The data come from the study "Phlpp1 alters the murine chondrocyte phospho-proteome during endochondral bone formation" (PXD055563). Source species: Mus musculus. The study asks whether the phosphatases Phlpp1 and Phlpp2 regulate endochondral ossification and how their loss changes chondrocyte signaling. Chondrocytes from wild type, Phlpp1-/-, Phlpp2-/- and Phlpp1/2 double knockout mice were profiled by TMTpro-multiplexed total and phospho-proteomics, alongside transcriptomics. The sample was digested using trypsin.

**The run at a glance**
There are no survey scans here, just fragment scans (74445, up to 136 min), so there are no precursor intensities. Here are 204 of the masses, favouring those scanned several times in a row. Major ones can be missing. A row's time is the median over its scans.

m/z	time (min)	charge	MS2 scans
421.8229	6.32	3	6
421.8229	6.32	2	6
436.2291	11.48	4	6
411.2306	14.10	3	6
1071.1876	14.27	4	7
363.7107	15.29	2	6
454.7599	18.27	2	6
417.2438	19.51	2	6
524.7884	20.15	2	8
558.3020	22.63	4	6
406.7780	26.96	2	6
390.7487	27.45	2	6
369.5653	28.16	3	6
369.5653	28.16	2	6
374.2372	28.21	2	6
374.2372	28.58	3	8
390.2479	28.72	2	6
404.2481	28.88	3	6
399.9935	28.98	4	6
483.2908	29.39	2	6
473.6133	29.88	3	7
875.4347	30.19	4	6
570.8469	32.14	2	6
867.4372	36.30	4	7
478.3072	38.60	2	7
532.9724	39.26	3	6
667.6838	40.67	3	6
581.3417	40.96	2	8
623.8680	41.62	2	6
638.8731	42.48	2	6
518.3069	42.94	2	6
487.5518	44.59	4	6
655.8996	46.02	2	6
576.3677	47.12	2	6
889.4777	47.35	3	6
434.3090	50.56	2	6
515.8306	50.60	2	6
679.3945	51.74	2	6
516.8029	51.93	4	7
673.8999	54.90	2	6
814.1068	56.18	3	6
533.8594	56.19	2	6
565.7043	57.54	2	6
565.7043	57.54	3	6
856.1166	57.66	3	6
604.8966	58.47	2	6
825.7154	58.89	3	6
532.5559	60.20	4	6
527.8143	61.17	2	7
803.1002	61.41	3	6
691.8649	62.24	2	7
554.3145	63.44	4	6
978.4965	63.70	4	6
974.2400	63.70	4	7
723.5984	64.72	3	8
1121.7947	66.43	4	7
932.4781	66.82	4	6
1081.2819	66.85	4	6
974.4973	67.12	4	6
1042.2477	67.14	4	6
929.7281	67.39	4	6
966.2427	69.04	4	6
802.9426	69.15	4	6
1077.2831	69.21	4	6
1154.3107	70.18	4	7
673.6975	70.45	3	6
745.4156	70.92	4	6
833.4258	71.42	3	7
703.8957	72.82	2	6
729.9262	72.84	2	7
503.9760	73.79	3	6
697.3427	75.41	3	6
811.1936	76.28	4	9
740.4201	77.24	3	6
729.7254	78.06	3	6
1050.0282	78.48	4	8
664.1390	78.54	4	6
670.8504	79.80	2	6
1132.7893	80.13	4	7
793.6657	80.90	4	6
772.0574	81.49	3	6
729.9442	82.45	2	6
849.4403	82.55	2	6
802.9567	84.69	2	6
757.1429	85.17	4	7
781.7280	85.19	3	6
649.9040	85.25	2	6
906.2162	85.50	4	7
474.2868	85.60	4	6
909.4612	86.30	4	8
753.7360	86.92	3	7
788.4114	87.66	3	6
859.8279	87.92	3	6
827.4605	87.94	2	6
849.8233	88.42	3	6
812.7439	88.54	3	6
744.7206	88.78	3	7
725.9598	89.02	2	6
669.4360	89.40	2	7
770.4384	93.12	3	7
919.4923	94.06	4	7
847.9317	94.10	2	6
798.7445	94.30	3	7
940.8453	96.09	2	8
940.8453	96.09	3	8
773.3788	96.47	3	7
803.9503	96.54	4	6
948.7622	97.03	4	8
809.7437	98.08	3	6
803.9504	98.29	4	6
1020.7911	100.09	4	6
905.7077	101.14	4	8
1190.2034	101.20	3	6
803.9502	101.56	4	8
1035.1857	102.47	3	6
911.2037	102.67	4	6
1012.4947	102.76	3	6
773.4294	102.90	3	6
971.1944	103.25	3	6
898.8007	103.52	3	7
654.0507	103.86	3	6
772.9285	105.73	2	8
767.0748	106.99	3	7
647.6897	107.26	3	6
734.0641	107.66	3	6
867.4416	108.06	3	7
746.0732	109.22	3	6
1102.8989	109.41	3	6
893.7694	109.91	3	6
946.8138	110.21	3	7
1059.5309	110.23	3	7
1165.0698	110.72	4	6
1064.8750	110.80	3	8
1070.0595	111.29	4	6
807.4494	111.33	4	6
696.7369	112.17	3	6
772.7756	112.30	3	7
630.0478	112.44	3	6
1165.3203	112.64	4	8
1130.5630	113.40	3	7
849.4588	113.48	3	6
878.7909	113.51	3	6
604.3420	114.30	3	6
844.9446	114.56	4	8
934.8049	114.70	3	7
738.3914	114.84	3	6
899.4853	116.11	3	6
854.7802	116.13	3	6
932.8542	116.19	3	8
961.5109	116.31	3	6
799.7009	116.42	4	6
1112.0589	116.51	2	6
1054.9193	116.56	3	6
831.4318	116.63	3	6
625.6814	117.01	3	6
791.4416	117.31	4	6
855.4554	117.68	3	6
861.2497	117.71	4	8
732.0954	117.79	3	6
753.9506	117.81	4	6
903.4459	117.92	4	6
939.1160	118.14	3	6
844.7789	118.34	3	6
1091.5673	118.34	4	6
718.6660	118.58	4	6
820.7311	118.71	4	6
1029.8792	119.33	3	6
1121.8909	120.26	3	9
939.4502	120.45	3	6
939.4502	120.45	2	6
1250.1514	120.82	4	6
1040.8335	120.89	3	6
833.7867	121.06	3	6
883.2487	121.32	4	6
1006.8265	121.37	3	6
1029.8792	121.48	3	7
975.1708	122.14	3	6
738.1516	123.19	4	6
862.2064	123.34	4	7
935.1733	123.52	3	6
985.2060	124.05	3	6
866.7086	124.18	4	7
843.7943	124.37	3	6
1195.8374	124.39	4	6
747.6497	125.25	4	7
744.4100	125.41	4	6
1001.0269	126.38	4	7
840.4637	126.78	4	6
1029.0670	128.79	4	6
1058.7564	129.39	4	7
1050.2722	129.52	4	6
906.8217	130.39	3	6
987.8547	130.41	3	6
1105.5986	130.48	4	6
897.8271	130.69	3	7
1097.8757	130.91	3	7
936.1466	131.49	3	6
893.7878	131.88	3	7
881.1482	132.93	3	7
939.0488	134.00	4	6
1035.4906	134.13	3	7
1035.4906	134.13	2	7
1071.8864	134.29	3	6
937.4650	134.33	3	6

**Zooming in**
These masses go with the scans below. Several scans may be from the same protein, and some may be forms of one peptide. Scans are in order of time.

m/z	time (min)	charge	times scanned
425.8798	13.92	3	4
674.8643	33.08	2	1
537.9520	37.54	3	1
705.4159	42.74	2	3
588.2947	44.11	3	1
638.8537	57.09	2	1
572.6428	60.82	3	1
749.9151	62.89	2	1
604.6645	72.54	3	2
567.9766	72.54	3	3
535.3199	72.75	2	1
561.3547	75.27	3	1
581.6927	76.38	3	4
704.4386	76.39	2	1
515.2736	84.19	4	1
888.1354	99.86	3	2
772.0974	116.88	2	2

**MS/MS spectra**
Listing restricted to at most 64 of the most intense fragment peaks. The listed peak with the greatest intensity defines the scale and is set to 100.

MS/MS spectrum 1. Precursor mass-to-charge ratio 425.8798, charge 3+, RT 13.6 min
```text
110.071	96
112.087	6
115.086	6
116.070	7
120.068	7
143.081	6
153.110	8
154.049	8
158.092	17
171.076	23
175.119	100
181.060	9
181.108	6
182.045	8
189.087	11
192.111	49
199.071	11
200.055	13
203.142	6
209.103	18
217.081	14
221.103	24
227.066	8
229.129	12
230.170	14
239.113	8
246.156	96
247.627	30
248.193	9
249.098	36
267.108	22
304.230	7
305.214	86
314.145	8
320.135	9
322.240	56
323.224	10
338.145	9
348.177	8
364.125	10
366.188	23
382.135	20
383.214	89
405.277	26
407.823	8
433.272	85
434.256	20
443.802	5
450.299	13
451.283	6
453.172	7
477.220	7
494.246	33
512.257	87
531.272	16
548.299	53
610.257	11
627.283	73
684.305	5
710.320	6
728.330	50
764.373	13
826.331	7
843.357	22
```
Labelled peaks: y1 +R at 175.12 | y2 +A at 246.16 | y3 +H at 383.21 | y3++ at 192.11 | y4 +E at 512.26 | y5 +D at 627.28 | y5++ at 314.15 | y6 +T at 728.33 | y7 +N[+0.9840] at 843.36 | b1 +[+304.2071]-Q at 433.27 | b2 +N[+0.9840] at 548.30 | b4 +TD at 764.37 | y1-NH3 at 158.09 | y2-NH3 at 229.13 | y3-NH3 at 366.19 | y4-H2O at 494.25 | y4-H2O++ at 247.63 | y5-NH3 at 610.26 | y6-H2O at 710.32 | y7-NH3 at 826.33 | b2-NH3 at 531.27 | a1 at 405.28 | int(HA-CO) at 181.11 | int(N[+0.9840]T-CO) at 189.09 | int(N[+0.9840]T-H2O) at 199.07 | int(HA) at 209.10 | int(N[+0.9840]T) at 217.08 | int(EH-CO) at 239.11 | int(EH-H2O) at 249.10 | int(EH) at 267.11 | int(EHA-H2O) at 320.14 | int(EHA) at 338.15 | int(DEH-H2O) at 364.13 | int(DEH) at 382.14 | int(DEHA) at 453.17 | imm(H) at 110.07 | imm(R-NH3) at 112.09 | whole tag at 305.21
Leading candidate: [+304.2071]-QN[+0.9840]TDEHAR
Match confidence: 99%
Source protein: Dolichyl-diphosphooligosaccharide--protein glycosyltransferase subunit STT3B (Stt3b, Q3TDQ1)

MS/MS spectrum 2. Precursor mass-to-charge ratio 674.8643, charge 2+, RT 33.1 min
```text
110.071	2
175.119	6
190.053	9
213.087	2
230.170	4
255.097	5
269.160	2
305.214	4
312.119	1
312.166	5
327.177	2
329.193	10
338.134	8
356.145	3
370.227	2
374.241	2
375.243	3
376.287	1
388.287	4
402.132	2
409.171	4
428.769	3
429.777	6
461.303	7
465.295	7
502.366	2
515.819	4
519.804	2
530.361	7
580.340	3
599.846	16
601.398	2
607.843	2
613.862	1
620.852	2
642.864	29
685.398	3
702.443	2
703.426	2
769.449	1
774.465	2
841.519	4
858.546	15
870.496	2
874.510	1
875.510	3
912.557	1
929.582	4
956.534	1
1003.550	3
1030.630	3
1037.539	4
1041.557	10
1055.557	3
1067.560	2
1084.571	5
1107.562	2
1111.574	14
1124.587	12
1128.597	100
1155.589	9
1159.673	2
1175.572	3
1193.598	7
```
Labelled peaks: y1 +R at 175.12 | y3 +PG at 329.19 | y5 +PK[+304.2071] at 858.55 | y5++ at 429.78 | y6 +A at 929.58 | y6++ at 465.30 | y7 +T at 1030.63 | y7++ at 515.82 | y8 +E at 1159.67 | y8++ at 580.34 | b1 +[+42.0106]-M[+15.9949] at 190.05 | y3-NH3 at 312.17 | y5-NH3 at 841.52 | y6-NH3 at 912.56 | b2-CH4SO at 255.10 | b3-CH4SO at 356.15 | b3-H2O at 402.13 | b6-CH4SO at 956.53 | prec-CH4SO++ at 642.86 | int(APK[+304.2071]) at 601.40 | int(TAPK[+304.2071]) at 702.44 | whole tag at 305.21
Leading candidate: [+42.0106]-M[+15.9949]ETAPK[+304.2071]PGR
Match confidence: 99%
Source protein: WD repeat-containing protein 46 (Wdr46, Q9Z0H1)

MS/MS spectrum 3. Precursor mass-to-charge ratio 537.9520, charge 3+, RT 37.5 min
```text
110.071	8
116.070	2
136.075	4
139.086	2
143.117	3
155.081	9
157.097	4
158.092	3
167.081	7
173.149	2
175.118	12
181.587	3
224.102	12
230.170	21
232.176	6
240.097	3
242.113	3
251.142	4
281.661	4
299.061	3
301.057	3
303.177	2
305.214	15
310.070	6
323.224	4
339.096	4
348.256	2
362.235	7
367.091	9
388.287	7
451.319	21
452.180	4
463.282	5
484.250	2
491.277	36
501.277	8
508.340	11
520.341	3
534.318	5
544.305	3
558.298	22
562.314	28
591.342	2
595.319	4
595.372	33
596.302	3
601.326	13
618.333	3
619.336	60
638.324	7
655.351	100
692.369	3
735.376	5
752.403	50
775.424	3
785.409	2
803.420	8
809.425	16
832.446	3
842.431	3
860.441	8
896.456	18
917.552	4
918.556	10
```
Labelled peaks: y1 +R at 175.12 | y3 +GA at 303.18 | y5 +PT at 501.28 | y5++ at 251.14 | y6 +G at 558.30 | y7 +P at 655.35 | y8 +P at 752.40 | y9 +G at 809.43 | y10 +S at 896.46 | b1 +[+304.2071]-G at 362.24 | b2 +E at 491.28 | b3 +A at 562.31 | b4 +G at 619.34 | b6 +PS at 803.42 | b7 +G at 860.44 | y1-NH3 at 158.09 | y5-NH3 at 484.25 | y7-NH3 at 638.32 | y8-NH3 at 735.38 | b3-H2O at 544.31 | b4-H2O at 601.33 | b6-H2O at 785.41 | b7-H2O at 842.43 | a2 at 463.28 | a3 at 534.32 | a4 at 591.34 | a6 at 775.42 | a7 at 832.45 | int(GP) at 155.08 | int(GPS-H2O) at 224.10 | int(GPS) at 242.11 | whole tag at 305.21
Leading candidate: [+304.2071]-GEAGPSGPPGPTGAR
Match confidence: 99%
Source protein: Collagen alpha-1(I) chain (Col1a1, P11087)

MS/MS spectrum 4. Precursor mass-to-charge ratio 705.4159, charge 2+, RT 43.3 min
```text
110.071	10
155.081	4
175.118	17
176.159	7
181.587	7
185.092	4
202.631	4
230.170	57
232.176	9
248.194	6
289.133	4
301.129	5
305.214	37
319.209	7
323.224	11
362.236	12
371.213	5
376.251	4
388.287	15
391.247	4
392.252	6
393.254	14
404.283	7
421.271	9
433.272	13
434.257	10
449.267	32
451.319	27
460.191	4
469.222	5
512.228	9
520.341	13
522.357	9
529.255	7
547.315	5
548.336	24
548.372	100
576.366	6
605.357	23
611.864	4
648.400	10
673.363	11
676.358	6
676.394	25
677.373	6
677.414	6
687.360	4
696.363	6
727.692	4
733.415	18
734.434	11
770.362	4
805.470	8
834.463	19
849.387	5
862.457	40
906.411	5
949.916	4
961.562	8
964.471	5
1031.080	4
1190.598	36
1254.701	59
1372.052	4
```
Labelled peaks: y1 +K[+304.2071] at 451.32 | y2 +P at 548.37 | y3 +E at 677.41 | y4 +G at 734.43 | y5 +A at 805.47 | y7 +VG at 961.56 | b1 +[+304.2071]-G at 362.24 | b2 +S at 449.27 | b3 +V at 548.34 | b4 +G at 605.36 | b5 +A at 676.39 | b6 +G at 733.42 | b7 +E at 862.46 | a2 at 421.27 | a3 at 520.34 | a5 at 648.40 | a7 at 834.46 | whole tag at 305.21
Leading candidate: [+304.2071]-GSVGAGEPK[+304.2071]
Match confidence: 99%
Source protein: Transthyretin (TTR, O46375, Bos taurus), a common contaminant

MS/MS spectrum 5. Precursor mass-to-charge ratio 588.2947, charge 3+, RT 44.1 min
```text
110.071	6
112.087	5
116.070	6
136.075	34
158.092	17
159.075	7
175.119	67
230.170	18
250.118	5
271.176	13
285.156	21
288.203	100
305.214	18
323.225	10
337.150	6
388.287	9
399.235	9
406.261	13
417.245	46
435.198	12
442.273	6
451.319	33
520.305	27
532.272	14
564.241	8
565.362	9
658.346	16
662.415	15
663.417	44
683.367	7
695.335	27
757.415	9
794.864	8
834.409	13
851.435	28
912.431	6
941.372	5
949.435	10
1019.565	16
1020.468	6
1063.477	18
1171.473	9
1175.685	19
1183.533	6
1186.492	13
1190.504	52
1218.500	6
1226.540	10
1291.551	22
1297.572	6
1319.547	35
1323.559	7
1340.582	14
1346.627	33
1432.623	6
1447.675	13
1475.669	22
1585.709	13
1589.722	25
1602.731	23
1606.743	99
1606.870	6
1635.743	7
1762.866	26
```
Labelled peaks: y1 +R at 175.12 | y2 +I at 288.20 | y3 +E at 417.25 | y4 +D at 532.27 | y5 +Y at 695.34 | y6 +R at 851.44 | b1 +[+304.2071]-T at 406.26 | b2 +N at 520.31 | b3 +Y at 683.37 | b5 +ND at 912.43 | b8 +RYD at 1346.63 | b9 +E at 1475.67 | y1-NH3 at 158.09 | y2-NH3 at 271.18 | y3-H2O at 399.24 | y6-NH3 at 834.41 | y7-NH3 at 949.44 | y8-NH3 at 1063.48 | y9-NH3 at 1226.54 | y10-NH3 at 1340.58 | a9 at 1447.68 | prec at 1762.87 | int(DRY) at 435.20 | int(RYDE) at 564.24 | imm(R-NH3) at 112.09 | imm(Y) at 136.08 | whole tag at 305.21
Leading candidate: [+304.2071]-TNYNDRYDEIR
Match confidence: 99%
Source protein: Large ribosomal subunit protein eL8 (Rpl7a, P12970)

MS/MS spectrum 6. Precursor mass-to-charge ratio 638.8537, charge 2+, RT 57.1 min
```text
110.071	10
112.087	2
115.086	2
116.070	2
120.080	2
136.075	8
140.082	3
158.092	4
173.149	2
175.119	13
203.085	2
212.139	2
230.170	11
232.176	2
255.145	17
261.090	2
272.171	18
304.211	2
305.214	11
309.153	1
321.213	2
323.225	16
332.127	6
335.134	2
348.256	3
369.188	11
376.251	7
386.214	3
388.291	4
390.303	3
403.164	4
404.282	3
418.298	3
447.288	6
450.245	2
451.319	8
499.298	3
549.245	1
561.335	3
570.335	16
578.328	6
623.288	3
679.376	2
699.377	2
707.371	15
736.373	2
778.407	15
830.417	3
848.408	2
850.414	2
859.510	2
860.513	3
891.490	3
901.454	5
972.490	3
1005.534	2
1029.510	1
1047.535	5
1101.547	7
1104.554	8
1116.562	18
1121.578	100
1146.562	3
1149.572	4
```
Labelled peaks: y1 +R at 175.12 | y2 +P at 272.17 | y3 +N at 386.21 | y4 +I at 499.30 | y5 +A at 570.34 | y6 +E at 699.38 | y7 +M at 830.42 | y8 +A at 901.45 | b1 +[+304.2071]-A at 376.25 | b2 +A at 447.29 | b3 +M at 578.33 | b4 +E at 707.37 | b5 +A at 778.41 | b6 +I at 891.49 | b7 +N at 1005.53 | y1-NH3 at 158.09 | y2-NH3 at 255.15 | y3-NH3 at 369.19 | a1 at 348.26 | a4 at 679.38 | int(AME) at 332.13 | int(AMEA) at 403.16 | imm(R-NH3) at 112.09 | whole tag at 305.21
Leading candidate: [+304.2071]-AAMEAINPR
Match confidence: 99%
Source protein: Elongator complex protein 1 (Elp1, Q7TT37)

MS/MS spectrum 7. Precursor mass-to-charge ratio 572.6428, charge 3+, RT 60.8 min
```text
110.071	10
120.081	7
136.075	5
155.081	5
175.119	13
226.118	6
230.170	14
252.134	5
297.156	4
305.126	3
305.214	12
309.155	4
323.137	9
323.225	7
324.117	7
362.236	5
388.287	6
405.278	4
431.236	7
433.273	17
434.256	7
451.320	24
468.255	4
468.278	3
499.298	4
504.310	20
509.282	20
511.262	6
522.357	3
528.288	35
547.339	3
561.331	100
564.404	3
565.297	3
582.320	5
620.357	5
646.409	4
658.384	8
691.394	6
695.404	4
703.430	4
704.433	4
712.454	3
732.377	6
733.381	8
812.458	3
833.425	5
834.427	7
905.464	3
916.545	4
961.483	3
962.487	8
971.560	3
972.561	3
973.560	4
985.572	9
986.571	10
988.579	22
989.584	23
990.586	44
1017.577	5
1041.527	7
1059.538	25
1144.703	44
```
Labelled peaks: y1 +R at 175.12 | y5 at 431.24 | y6 +P at 528.29 | y8 +GF at 732.38 | y9 +T at 833.43 | y11 +GA at 961.48 | b1 +[+304.2071]-G at 362.24 | b2 +A at 433.27 | b3 +A at 504.31 | b4 +G at 561.33 | b5 +P at 658.38 | b7 +PG at 812.46 | y6-NH3 at 511.26 | a2 at 405.28 | int(AGP) at 226.12 | int(GPP) at 252.13 | int(AAGP) at 297.16 | int(GPPG) at 309.16 | imm(F) at 120.08 | whole tag at 305.21
Leading candidate: [+304.2071]-GAAGPPGATGFPGAAGR
Match confidence: 99%
Source protein: Collagen alpha-1(I) chain (Col1a1, P11087)

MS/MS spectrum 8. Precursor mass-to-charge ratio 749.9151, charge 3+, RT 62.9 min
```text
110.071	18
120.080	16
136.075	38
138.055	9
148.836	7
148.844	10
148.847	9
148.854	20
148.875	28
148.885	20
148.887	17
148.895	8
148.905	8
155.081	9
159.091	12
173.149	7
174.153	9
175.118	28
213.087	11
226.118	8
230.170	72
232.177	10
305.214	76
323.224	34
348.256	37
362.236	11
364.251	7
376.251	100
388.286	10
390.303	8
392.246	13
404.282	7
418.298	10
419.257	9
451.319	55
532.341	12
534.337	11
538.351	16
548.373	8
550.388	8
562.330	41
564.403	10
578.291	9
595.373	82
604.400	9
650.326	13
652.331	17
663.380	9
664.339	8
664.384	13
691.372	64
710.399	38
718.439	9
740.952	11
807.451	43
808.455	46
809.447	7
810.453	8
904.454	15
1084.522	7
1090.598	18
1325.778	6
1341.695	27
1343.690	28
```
Labelled peaks: none
Leading candidate: unidentified

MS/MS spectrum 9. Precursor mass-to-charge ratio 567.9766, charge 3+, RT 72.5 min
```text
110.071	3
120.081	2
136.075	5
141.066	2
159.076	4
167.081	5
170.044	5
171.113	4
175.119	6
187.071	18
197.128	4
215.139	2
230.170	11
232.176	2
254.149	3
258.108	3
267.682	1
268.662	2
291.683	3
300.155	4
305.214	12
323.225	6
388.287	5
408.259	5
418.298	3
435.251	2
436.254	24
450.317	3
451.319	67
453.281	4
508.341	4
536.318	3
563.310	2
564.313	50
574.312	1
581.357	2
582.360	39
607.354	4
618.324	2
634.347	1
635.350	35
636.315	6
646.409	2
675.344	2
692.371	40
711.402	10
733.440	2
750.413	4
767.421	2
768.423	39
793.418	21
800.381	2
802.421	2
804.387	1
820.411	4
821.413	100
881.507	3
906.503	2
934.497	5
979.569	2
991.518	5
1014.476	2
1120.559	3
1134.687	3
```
Labelled peaks: y1 +K[+304.2071] at 451.32 | y2 +M at 582.36 | y2++ at 291.68 | y3 +E at 711.40 | y4 +G at 768.42 | y5 +I at 881.51 | b1 +[+304.2071]-M at 436.25 | b2 +Q at 564.31 | b3 +A at 635.35 | b4 +G at 692.37 | b5 +E at 821.41 | b6 +I at 934.50 | b7 +G at 991.52 | b8 +E at 1120.56 | y4-H2O at 750.41 | b3-NH3 at 618.32 | b4-NH3 at 675.34 | b5-NH3 at 804.39 | a1 at 408.26 | a2 at 536.32 | a3 at 607.35 | a5 at 793.42 | a6 at 906.50 | int(GE-CO) at 159.08 | int(IG) at 171.11 | int(GE) at 187.07 | int(AGE) at 258.11 | int(GEI) at 300.16 | whole tag at 305.21
Leading candidate: [+304.2071]-MQAGEIGEMK[+304.2071]
Match confidence: 99%
Source protein: Y-box-binding protein 3 (Ybx3, Q9JKB3)

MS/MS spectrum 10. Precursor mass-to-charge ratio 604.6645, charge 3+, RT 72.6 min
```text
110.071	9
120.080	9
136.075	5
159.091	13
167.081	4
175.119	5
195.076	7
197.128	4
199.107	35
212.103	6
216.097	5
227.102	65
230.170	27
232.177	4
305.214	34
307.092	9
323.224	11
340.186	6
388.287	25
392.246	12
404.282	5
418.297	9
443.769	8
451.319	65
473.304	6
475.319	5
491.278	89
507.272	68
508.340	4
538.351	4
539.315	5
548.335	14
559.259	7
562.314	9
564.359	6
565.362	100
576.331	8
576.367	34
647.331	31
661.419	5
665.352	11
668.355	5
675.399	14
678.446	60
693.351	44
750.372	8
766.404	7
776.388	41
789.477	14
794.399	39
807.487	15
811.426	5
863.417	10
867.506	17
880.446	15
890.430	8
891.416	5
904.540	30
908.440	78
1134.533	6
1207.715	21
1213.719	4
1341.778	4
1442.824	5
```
Labelled peaks: y1 +K[+304.2071] at 451.32 | y2 +N at 565.36 | y3 +I at 678.45 | y4 +E at 807.49 | y5 +P at 904.54 | b1 +[+304.2071]-S at 392.25 | b2 +D at 507.27 | b3 +W at 693.35 | b4 +T at 794.40 | b5 +N at 908.44 | b7 +PE at 1134.53 | y2-NH3 at 548.34 | y3-NH3 at 661.42 | y4-H2O at 789.48 | y5-H2O++ at 443.77 | b4-H2O at 776.39 | b5-H2O at 890.43 | b5-NH3 at 891.42 | a3 at 665.35 | a4 at 766.40 | a5 at 880.45 | int(PE-CO) at 199.11 | int(NP) at 212.10 | int(TN) at 216.10 | int(PE) at 227.10 | int(PEI) at 340.19 | imm(W) at 159.09 | whole tag at 305.21
Leading candidate: [+304.2071]-SDWTNPEINK[+304.2071]
Match confidence: 99%
Source protein: ER membrane protein complex subunit 8 (Emc8, O70378)

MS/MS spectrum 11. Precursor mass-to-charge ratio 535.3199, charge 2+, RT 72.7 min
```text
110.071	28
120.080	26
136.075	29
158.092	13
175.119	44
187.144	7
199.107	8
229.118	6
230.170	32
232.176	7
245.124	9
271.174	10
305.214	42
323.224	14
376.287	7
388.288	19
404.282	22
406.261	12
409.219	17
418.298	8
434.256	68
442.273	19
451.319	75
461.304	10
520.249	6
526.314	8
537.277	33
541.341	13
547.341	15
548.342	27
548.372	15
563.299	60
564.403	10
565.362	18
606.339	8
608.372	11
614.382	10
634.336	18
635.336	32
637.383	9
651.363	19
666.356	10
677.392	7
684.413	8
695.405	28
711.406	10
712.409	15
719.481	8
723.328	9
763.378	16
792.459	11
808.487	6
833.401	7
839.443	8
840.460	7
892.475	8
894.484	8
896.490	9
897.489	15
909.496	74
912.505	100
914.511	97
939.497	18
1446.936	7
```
Labelled peaks: y1 +R at 175.12 | y6 at 666.36 | b1 +[+304.2071]-V at 404.28 | b2 +G at 461.30 | b3 +F at 608.37 | b4 +S at 695.41 | b5 +L at 808.49 | y1-NH3 at 158.09 | y2-NH3 at 245.12 | b4-H2O at 677.39 | a1 at 376.29 | prec-H2O++ at 526.31 | imm(F) at 120.08 | whole tag at 305.21
Leading candidate: [+304.2071]-VGFSLSR
Match confidence: 98%
Source protein: Protein GPR108 (Gpr108, Q91WD0)
Another precursor seems to contribute: [+304.2071]-EEAESTLQSFR (3+), giving y3 at 409.22 | y4 at 537.28 | b2 at 563.30 | b3 at 634.34 | b4 at 763.38

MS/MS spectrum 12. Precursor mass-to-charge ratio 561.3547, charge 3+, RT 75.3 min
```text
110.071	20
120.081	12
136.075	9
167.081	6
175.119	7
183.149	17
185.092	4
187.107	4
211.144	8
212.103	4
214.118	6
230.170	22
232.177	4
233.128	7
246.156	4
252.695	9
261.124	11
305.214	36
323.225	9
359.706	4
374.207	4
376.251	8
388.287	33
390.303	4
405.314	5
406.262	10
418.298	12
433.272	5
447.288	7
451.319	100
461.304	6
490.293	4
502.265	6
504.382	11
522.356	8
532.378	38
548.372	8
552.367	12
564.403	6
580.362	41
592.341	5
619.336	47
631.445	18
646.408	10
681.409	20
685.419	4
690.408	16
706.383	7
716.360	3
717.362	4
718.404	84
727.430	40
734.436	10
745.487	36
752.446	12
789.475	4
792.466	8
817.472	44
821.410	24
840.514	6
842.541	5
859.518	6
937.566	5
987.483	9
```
Labelled peaks: y1 +K[+304.2071] at 451.32 | y2 +E at 580.36 | y3 +F at 727.43 | y4 +L at 840.51 | y5 +P at 937.57 | b2 +K[+304.2071]V at 532.38 | b3 +V at 631.45 | b4 +N at 745.49 | b5 +P at 842.54 | a1 at 405.31 | a2 at 504.38 | imm(F) at 120.08 | whole tag at 305.21
Leading candidate: K[+304.2071]VVNPLFEK[+304.2071]
Match confidence: 98%
Source protein: Large ribosomal subunit protein eL8 (Rpl7a, P12970)

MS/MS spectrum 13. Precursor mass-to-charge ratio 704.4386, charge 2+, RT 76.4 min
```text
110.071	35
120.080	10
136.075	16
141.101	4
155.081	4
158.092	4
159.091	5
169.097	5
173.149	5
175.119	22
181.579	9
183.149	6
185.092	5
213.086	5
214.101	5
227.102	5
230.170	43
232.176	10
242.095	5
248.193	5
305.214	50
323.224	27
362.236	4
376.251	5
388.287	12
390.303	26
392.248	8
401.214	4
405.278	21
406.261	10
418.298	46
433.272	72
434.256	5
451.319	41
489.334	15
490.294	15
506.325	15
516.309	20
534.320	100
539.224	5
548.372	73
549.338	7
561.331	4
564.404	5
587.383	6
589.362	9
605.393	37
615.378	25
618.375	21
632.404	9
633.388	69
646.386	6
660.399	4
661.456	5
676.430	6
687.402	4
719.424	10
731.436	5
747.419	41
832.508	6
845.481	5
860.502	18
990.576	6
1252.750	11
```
Labelled peaks: y1 +K[+304.2071] at 451.32 | y2 +P at 548.37 | y3 +L at 661.46 | y6 +AEE at 990.58 | b1 +[+304.2071]-I at 418.30 | b2 +A at 489.33 | b3 +E at 618.38 | b4 +E at 747.42 | b5 +L at 860.50 | a1 at 390.30 | a4 at 719.42 | a5 at 832.51 | whole tag at 305.21
Leading candidate: [+304.2071]-IAEELPK[+304.2071]
Match confidence: 99%
Source protein: Exosome complex component 10 (Exosc10, P56960)

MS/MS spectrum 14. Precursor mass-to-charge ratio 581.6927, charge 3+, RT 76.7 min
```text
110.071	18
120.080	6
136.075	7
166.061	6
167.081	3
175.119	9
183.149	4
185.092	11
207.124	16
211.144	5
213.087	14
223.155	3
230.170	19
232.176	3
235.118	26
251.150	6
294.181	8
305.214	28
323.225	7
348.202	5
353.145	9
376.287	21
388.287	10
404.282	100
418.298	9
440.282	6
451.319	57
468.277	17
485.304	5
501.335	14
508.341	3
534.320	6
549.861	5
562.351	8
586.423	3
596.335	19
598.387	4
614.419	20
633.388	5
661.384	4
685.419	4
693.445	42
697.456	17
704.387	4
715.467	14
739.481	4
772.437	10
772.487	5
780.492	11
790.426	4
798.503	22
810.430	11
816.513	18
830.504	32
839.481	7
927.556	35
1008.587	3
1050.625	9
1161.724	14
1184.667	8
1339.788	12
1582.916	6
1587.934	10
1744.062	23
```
Labelled peaks: y1 +K[+304.2071] at 451.32 | y3 +LE at 693.45 | y4 +H at 830.50 | y5 +P at 927.56 | y9 at 1339.79 | b1 +[+304.2071]-V at 404.28 | b2 +P at 501.34 | b3 +L at 614.42 | b4 +T at 715.47 | b5 +T at 816.51 | b7 +PH at 1050.63 | y2-H2O at 562.35 | b4-H2O at 697.46 | b5-H2O at 798.50 | a1 at 376.29 | a3 at 586.42 | int(PL-CO) at 183.15 | int(PH-CO) at 207.12 | int(PL) at 211.14 | int(HL-CO) at 223.16 | int(PH) at 235.12 | int(HL) at 251.15 | int(PHL) at 348.20 | imm(H) at 110.07 | whole tag at 305.21
Leading candidate: [+304.2071]-VPLTTPHLEK[+304.2071]
Match confidence: 99%
Source protein: Elongator complex protein 1 (Elp1, Q7TT37)

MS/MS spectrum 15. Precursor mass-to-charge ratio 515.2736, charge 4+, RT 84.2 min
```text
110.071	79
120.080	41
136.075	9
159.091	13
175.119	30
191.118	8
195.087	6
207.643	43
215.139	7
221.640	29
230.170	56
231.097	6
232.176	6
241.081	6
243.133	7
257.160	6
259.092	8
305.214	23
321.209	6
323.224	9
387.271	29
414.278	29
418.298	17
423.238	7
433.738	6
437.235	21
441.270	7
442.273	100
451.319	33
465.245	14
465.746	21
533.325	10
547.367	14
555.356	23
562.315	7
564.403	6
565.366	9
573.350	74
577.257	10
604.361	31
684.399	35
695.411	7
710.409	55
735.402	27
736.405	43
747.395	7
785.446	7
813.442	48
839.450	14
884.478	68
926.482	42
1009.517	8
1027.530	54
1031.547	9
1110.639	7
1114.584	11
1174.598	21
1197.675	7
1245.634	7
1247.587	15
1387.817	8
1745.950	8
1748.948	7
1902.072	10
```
Labelled peaks: y1 +R at 175.12 | y3 +LV at 387.27 | y4 +W at 573.35 | y5 +H at 710.41 | y6 +E at 839.45 | y7 +S at 926.48 | y8 +T at 1027.53 | y9 +F at 1174.60 | y10 +A at 1245.63 | b1 +[+304.2071]-H at 442.27 | b1++ at 221.64 | b2 +L at 555.36 | b3 +E at 684.40 | b4 +E at 813.44 | b5 +A at 884.48 | b6 +F at 1031.55 | y2-NH3 at 257.16 | y8-H2O at 1009.52 | b5-H2O++ at 433.74 | b7-H2O at 1114.58 | a1 at 414.28 | a4 at 785.45 | int(LE-CO) at 215.14 | int(EE-CO) at 231.10 | int(EE-H2O) at 241.08 | int(LE) at 243.13 | int(EE) at 259.09 | imm(H) at 110.07 | imm(F) at 120.08 | imm(W) at 159.09 | whole tag at 305.21
Leading candidate: [+304.2071]-HLEEAFTSEHWLVR
Match confidence: 99%
Source protein: Dolichyl-diphosphooligosaccharide--protein glycosyltransferase subunit STT3B (Stt3b, Q3TDQ1)

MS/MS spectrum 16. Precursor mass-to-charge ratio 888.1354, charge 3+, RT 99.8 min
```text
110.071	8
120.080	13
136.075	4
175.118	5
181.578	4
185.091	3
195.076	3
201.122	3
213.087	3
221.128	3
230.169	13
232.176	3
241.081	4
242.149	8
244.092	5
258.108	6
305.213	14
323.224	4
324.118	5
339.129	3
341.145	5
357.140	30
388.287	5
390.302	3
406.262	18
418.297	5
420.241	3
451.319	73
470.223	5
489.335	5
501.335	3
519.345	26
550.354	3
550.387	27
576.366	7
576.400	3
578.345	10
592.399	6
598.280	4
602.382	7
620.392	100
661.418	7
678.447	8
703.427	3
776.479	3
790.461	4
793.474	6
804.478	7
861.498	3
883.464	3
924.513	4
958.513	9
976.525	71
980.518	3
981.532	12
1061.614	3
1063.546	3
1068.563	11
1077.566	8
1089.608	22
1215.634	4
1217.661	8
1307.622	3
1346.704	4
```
Labelled peaks: y1 +K[+304.2071] at 451.32 | y2 +V at 550.39 | y3 +Q at 678.45 | y4 +D at 793.47 | y5 +M at 924.51 | y6 +G at 981.53 | y7 +S at 1068.56 | y8 +F at 1215.63 | b1 +[+304.2071]-T at 406.26 | b2 +L at 519.35 | b3 +T at 620.39 | b5 +PS at 804.48 | b6 +G at 861.50 | b7 +D at 976.53 | b8 +L at 1089.61 | b9 +Q at 1217.66 | b10 +E at 1346.70 | y3-NH3 at 661.42 | b2-H2O at 501.34 | b3-H2O at 602.38 | b7-H2O at 958.51 | a3 at 592.40 | a5 at 776.48 | a8 at 1061.61 | int(PS) at 185.09 | int(LQ) at 242.15 | int(DQ) at 244.09 | int(QE) at 258.11 | int(PSGD) at 357.14 | int(PSGDL) at 470.22 | int(PSGDLQ) at 598.28 | imm(F) at 120.08 | whole tag at 305.21
Leading candidate: [+304.2071]-TLTPSGDLQETFSGMDQVK[+304.2071]
Match confidence: 99%
Source protein: Presequence protease, mitochondrial (Pitrm1, Q8K411)

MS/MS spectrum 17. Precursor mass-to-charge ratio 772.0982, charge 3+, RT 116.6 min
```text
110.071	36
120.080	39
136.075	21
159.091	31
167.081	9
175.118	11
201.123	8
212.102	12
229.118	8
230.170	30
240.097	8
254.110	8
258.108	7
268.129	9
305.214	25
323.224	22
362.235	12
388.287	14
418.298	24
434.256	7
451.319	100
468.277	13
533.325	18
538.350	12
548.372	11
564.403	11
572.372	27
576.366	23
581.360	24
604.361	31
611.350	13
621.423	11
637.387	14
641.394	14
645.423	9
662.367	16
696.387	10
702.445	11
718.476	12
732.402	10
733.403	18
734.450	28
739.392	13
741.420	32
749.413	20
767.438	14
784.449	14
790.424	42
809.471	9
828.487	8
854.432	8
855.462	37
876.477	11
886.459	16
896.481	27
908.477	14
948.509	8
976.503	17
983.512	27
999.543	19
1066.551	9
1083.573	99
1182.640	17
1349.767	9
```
Labelled peaks: y1 +K[+304.2071] at 451.32 | y3 +PW at 734.45 | b1 +[+304.2071]-Y at 468.28 | b2 +L at 581.36 | b3 +W at 767.44 | b4 +E at 896.48 | b5 +S at 983.51 | imm(Y) at 136.08 | imm(W) at 159.09 | whole tag at 305.21
Leading candidate: [+304.2071]-YLWESPSLAVEPWK[+304.2071] at M+1
Match confidence: 99%
Source protein: Elongator complex protein 1 (Elp1, Q7TT37)

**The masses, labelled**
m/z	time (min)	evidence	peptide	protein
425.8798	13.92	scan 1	[+304.2071]-QN[+0.9840]TDEHAR	Stt3b
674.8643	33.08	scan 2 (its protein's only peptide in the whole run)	[+42.0106]-M[+15.9949]ETAPK[+304.2071]PGR	Wdr46 (rests on one peptide)
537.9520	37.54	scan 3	[+304.2071]-GEAGPSGPPGPTGAR	Col1a1
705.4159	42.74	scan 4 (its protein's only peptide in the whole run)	[+304.2071]-GSVGAGEPK[+304.2071]	TTR of Bos taurus, a contaminant (rests on one peptide)
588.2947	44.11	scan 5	[+304.2071]-TNYNDRYDEIR	Rpl7a
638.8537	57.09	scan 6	[+304.2071]-AAMEAINPR	Elp1
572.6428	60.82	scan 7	[+304.2071]-GAAGPPGATGFPGAAGR	Col1a1
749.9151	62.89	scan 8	unknown	-
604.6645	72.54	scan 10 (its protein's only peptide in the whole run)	[+304.2071]-SDWTNPEINK[+304.2071]	Emc8 (rests on one peptide)
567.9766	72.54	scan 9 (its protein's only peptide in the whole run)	[+304.2071]-MQAGEIGEMK[+304.2071]	Ybx3 (rests on one peptide)
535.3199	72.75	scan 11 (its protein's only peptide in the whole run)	[+304.2071]-VGFSLSR	Gpr108 (rests on one peptide)
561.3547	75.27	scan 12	K[+304.2071]VVNPLFEK[+304.2071]	Rpl7a
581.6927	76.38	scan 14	[+304.2071]-VPLTTPHLEK[+304.2071]	Elp1
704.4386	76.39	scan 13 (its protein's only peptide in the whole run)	[+304.2071]-IAEELPK[+304.2071]	Exosc10 (rests on one peptide)
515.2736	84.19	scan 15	[+304.2071]-HLEEAFTSEHWLVR	Stt3b
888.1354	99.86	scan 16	[+304.2071]-TLTPSGDLQETFSGMDQVK[+304.2071]	Pitrm1
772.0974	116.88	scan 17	[+304.2071]-YLWESPSLAVEPWK[+304.2071] at M+1	Elp1

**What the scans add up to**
- Scans 1 and 15: 2 peptides of Dolichyl-diphosphooligosaccharide--protein glycosyltransferase subunit STT3B (Stt3b, Q3TDQ1). These scans cover residues 590-597 and 752-765 of its 823 residues.
- Scans 3 and 7: 2 peptides of Collagen alpha-1(I) chain (Col1a1, P11087). These scans cover residues 771-785 and 855-871 of its 1453 residues.
- Scans 5 and 12: 2 peptides of Large ribosomal subunit protein eL8 (Rpl7a, P12970). These scans cover residues 26-34 and 224-234 of its 266 residues.
- Scans 6, 14 and 17: 3 peptides of Elongator complex protein 1 (Elp1, Q7TT37). These scans cover residues 473-482, 582-595 and 826-834 of its 1333 residues.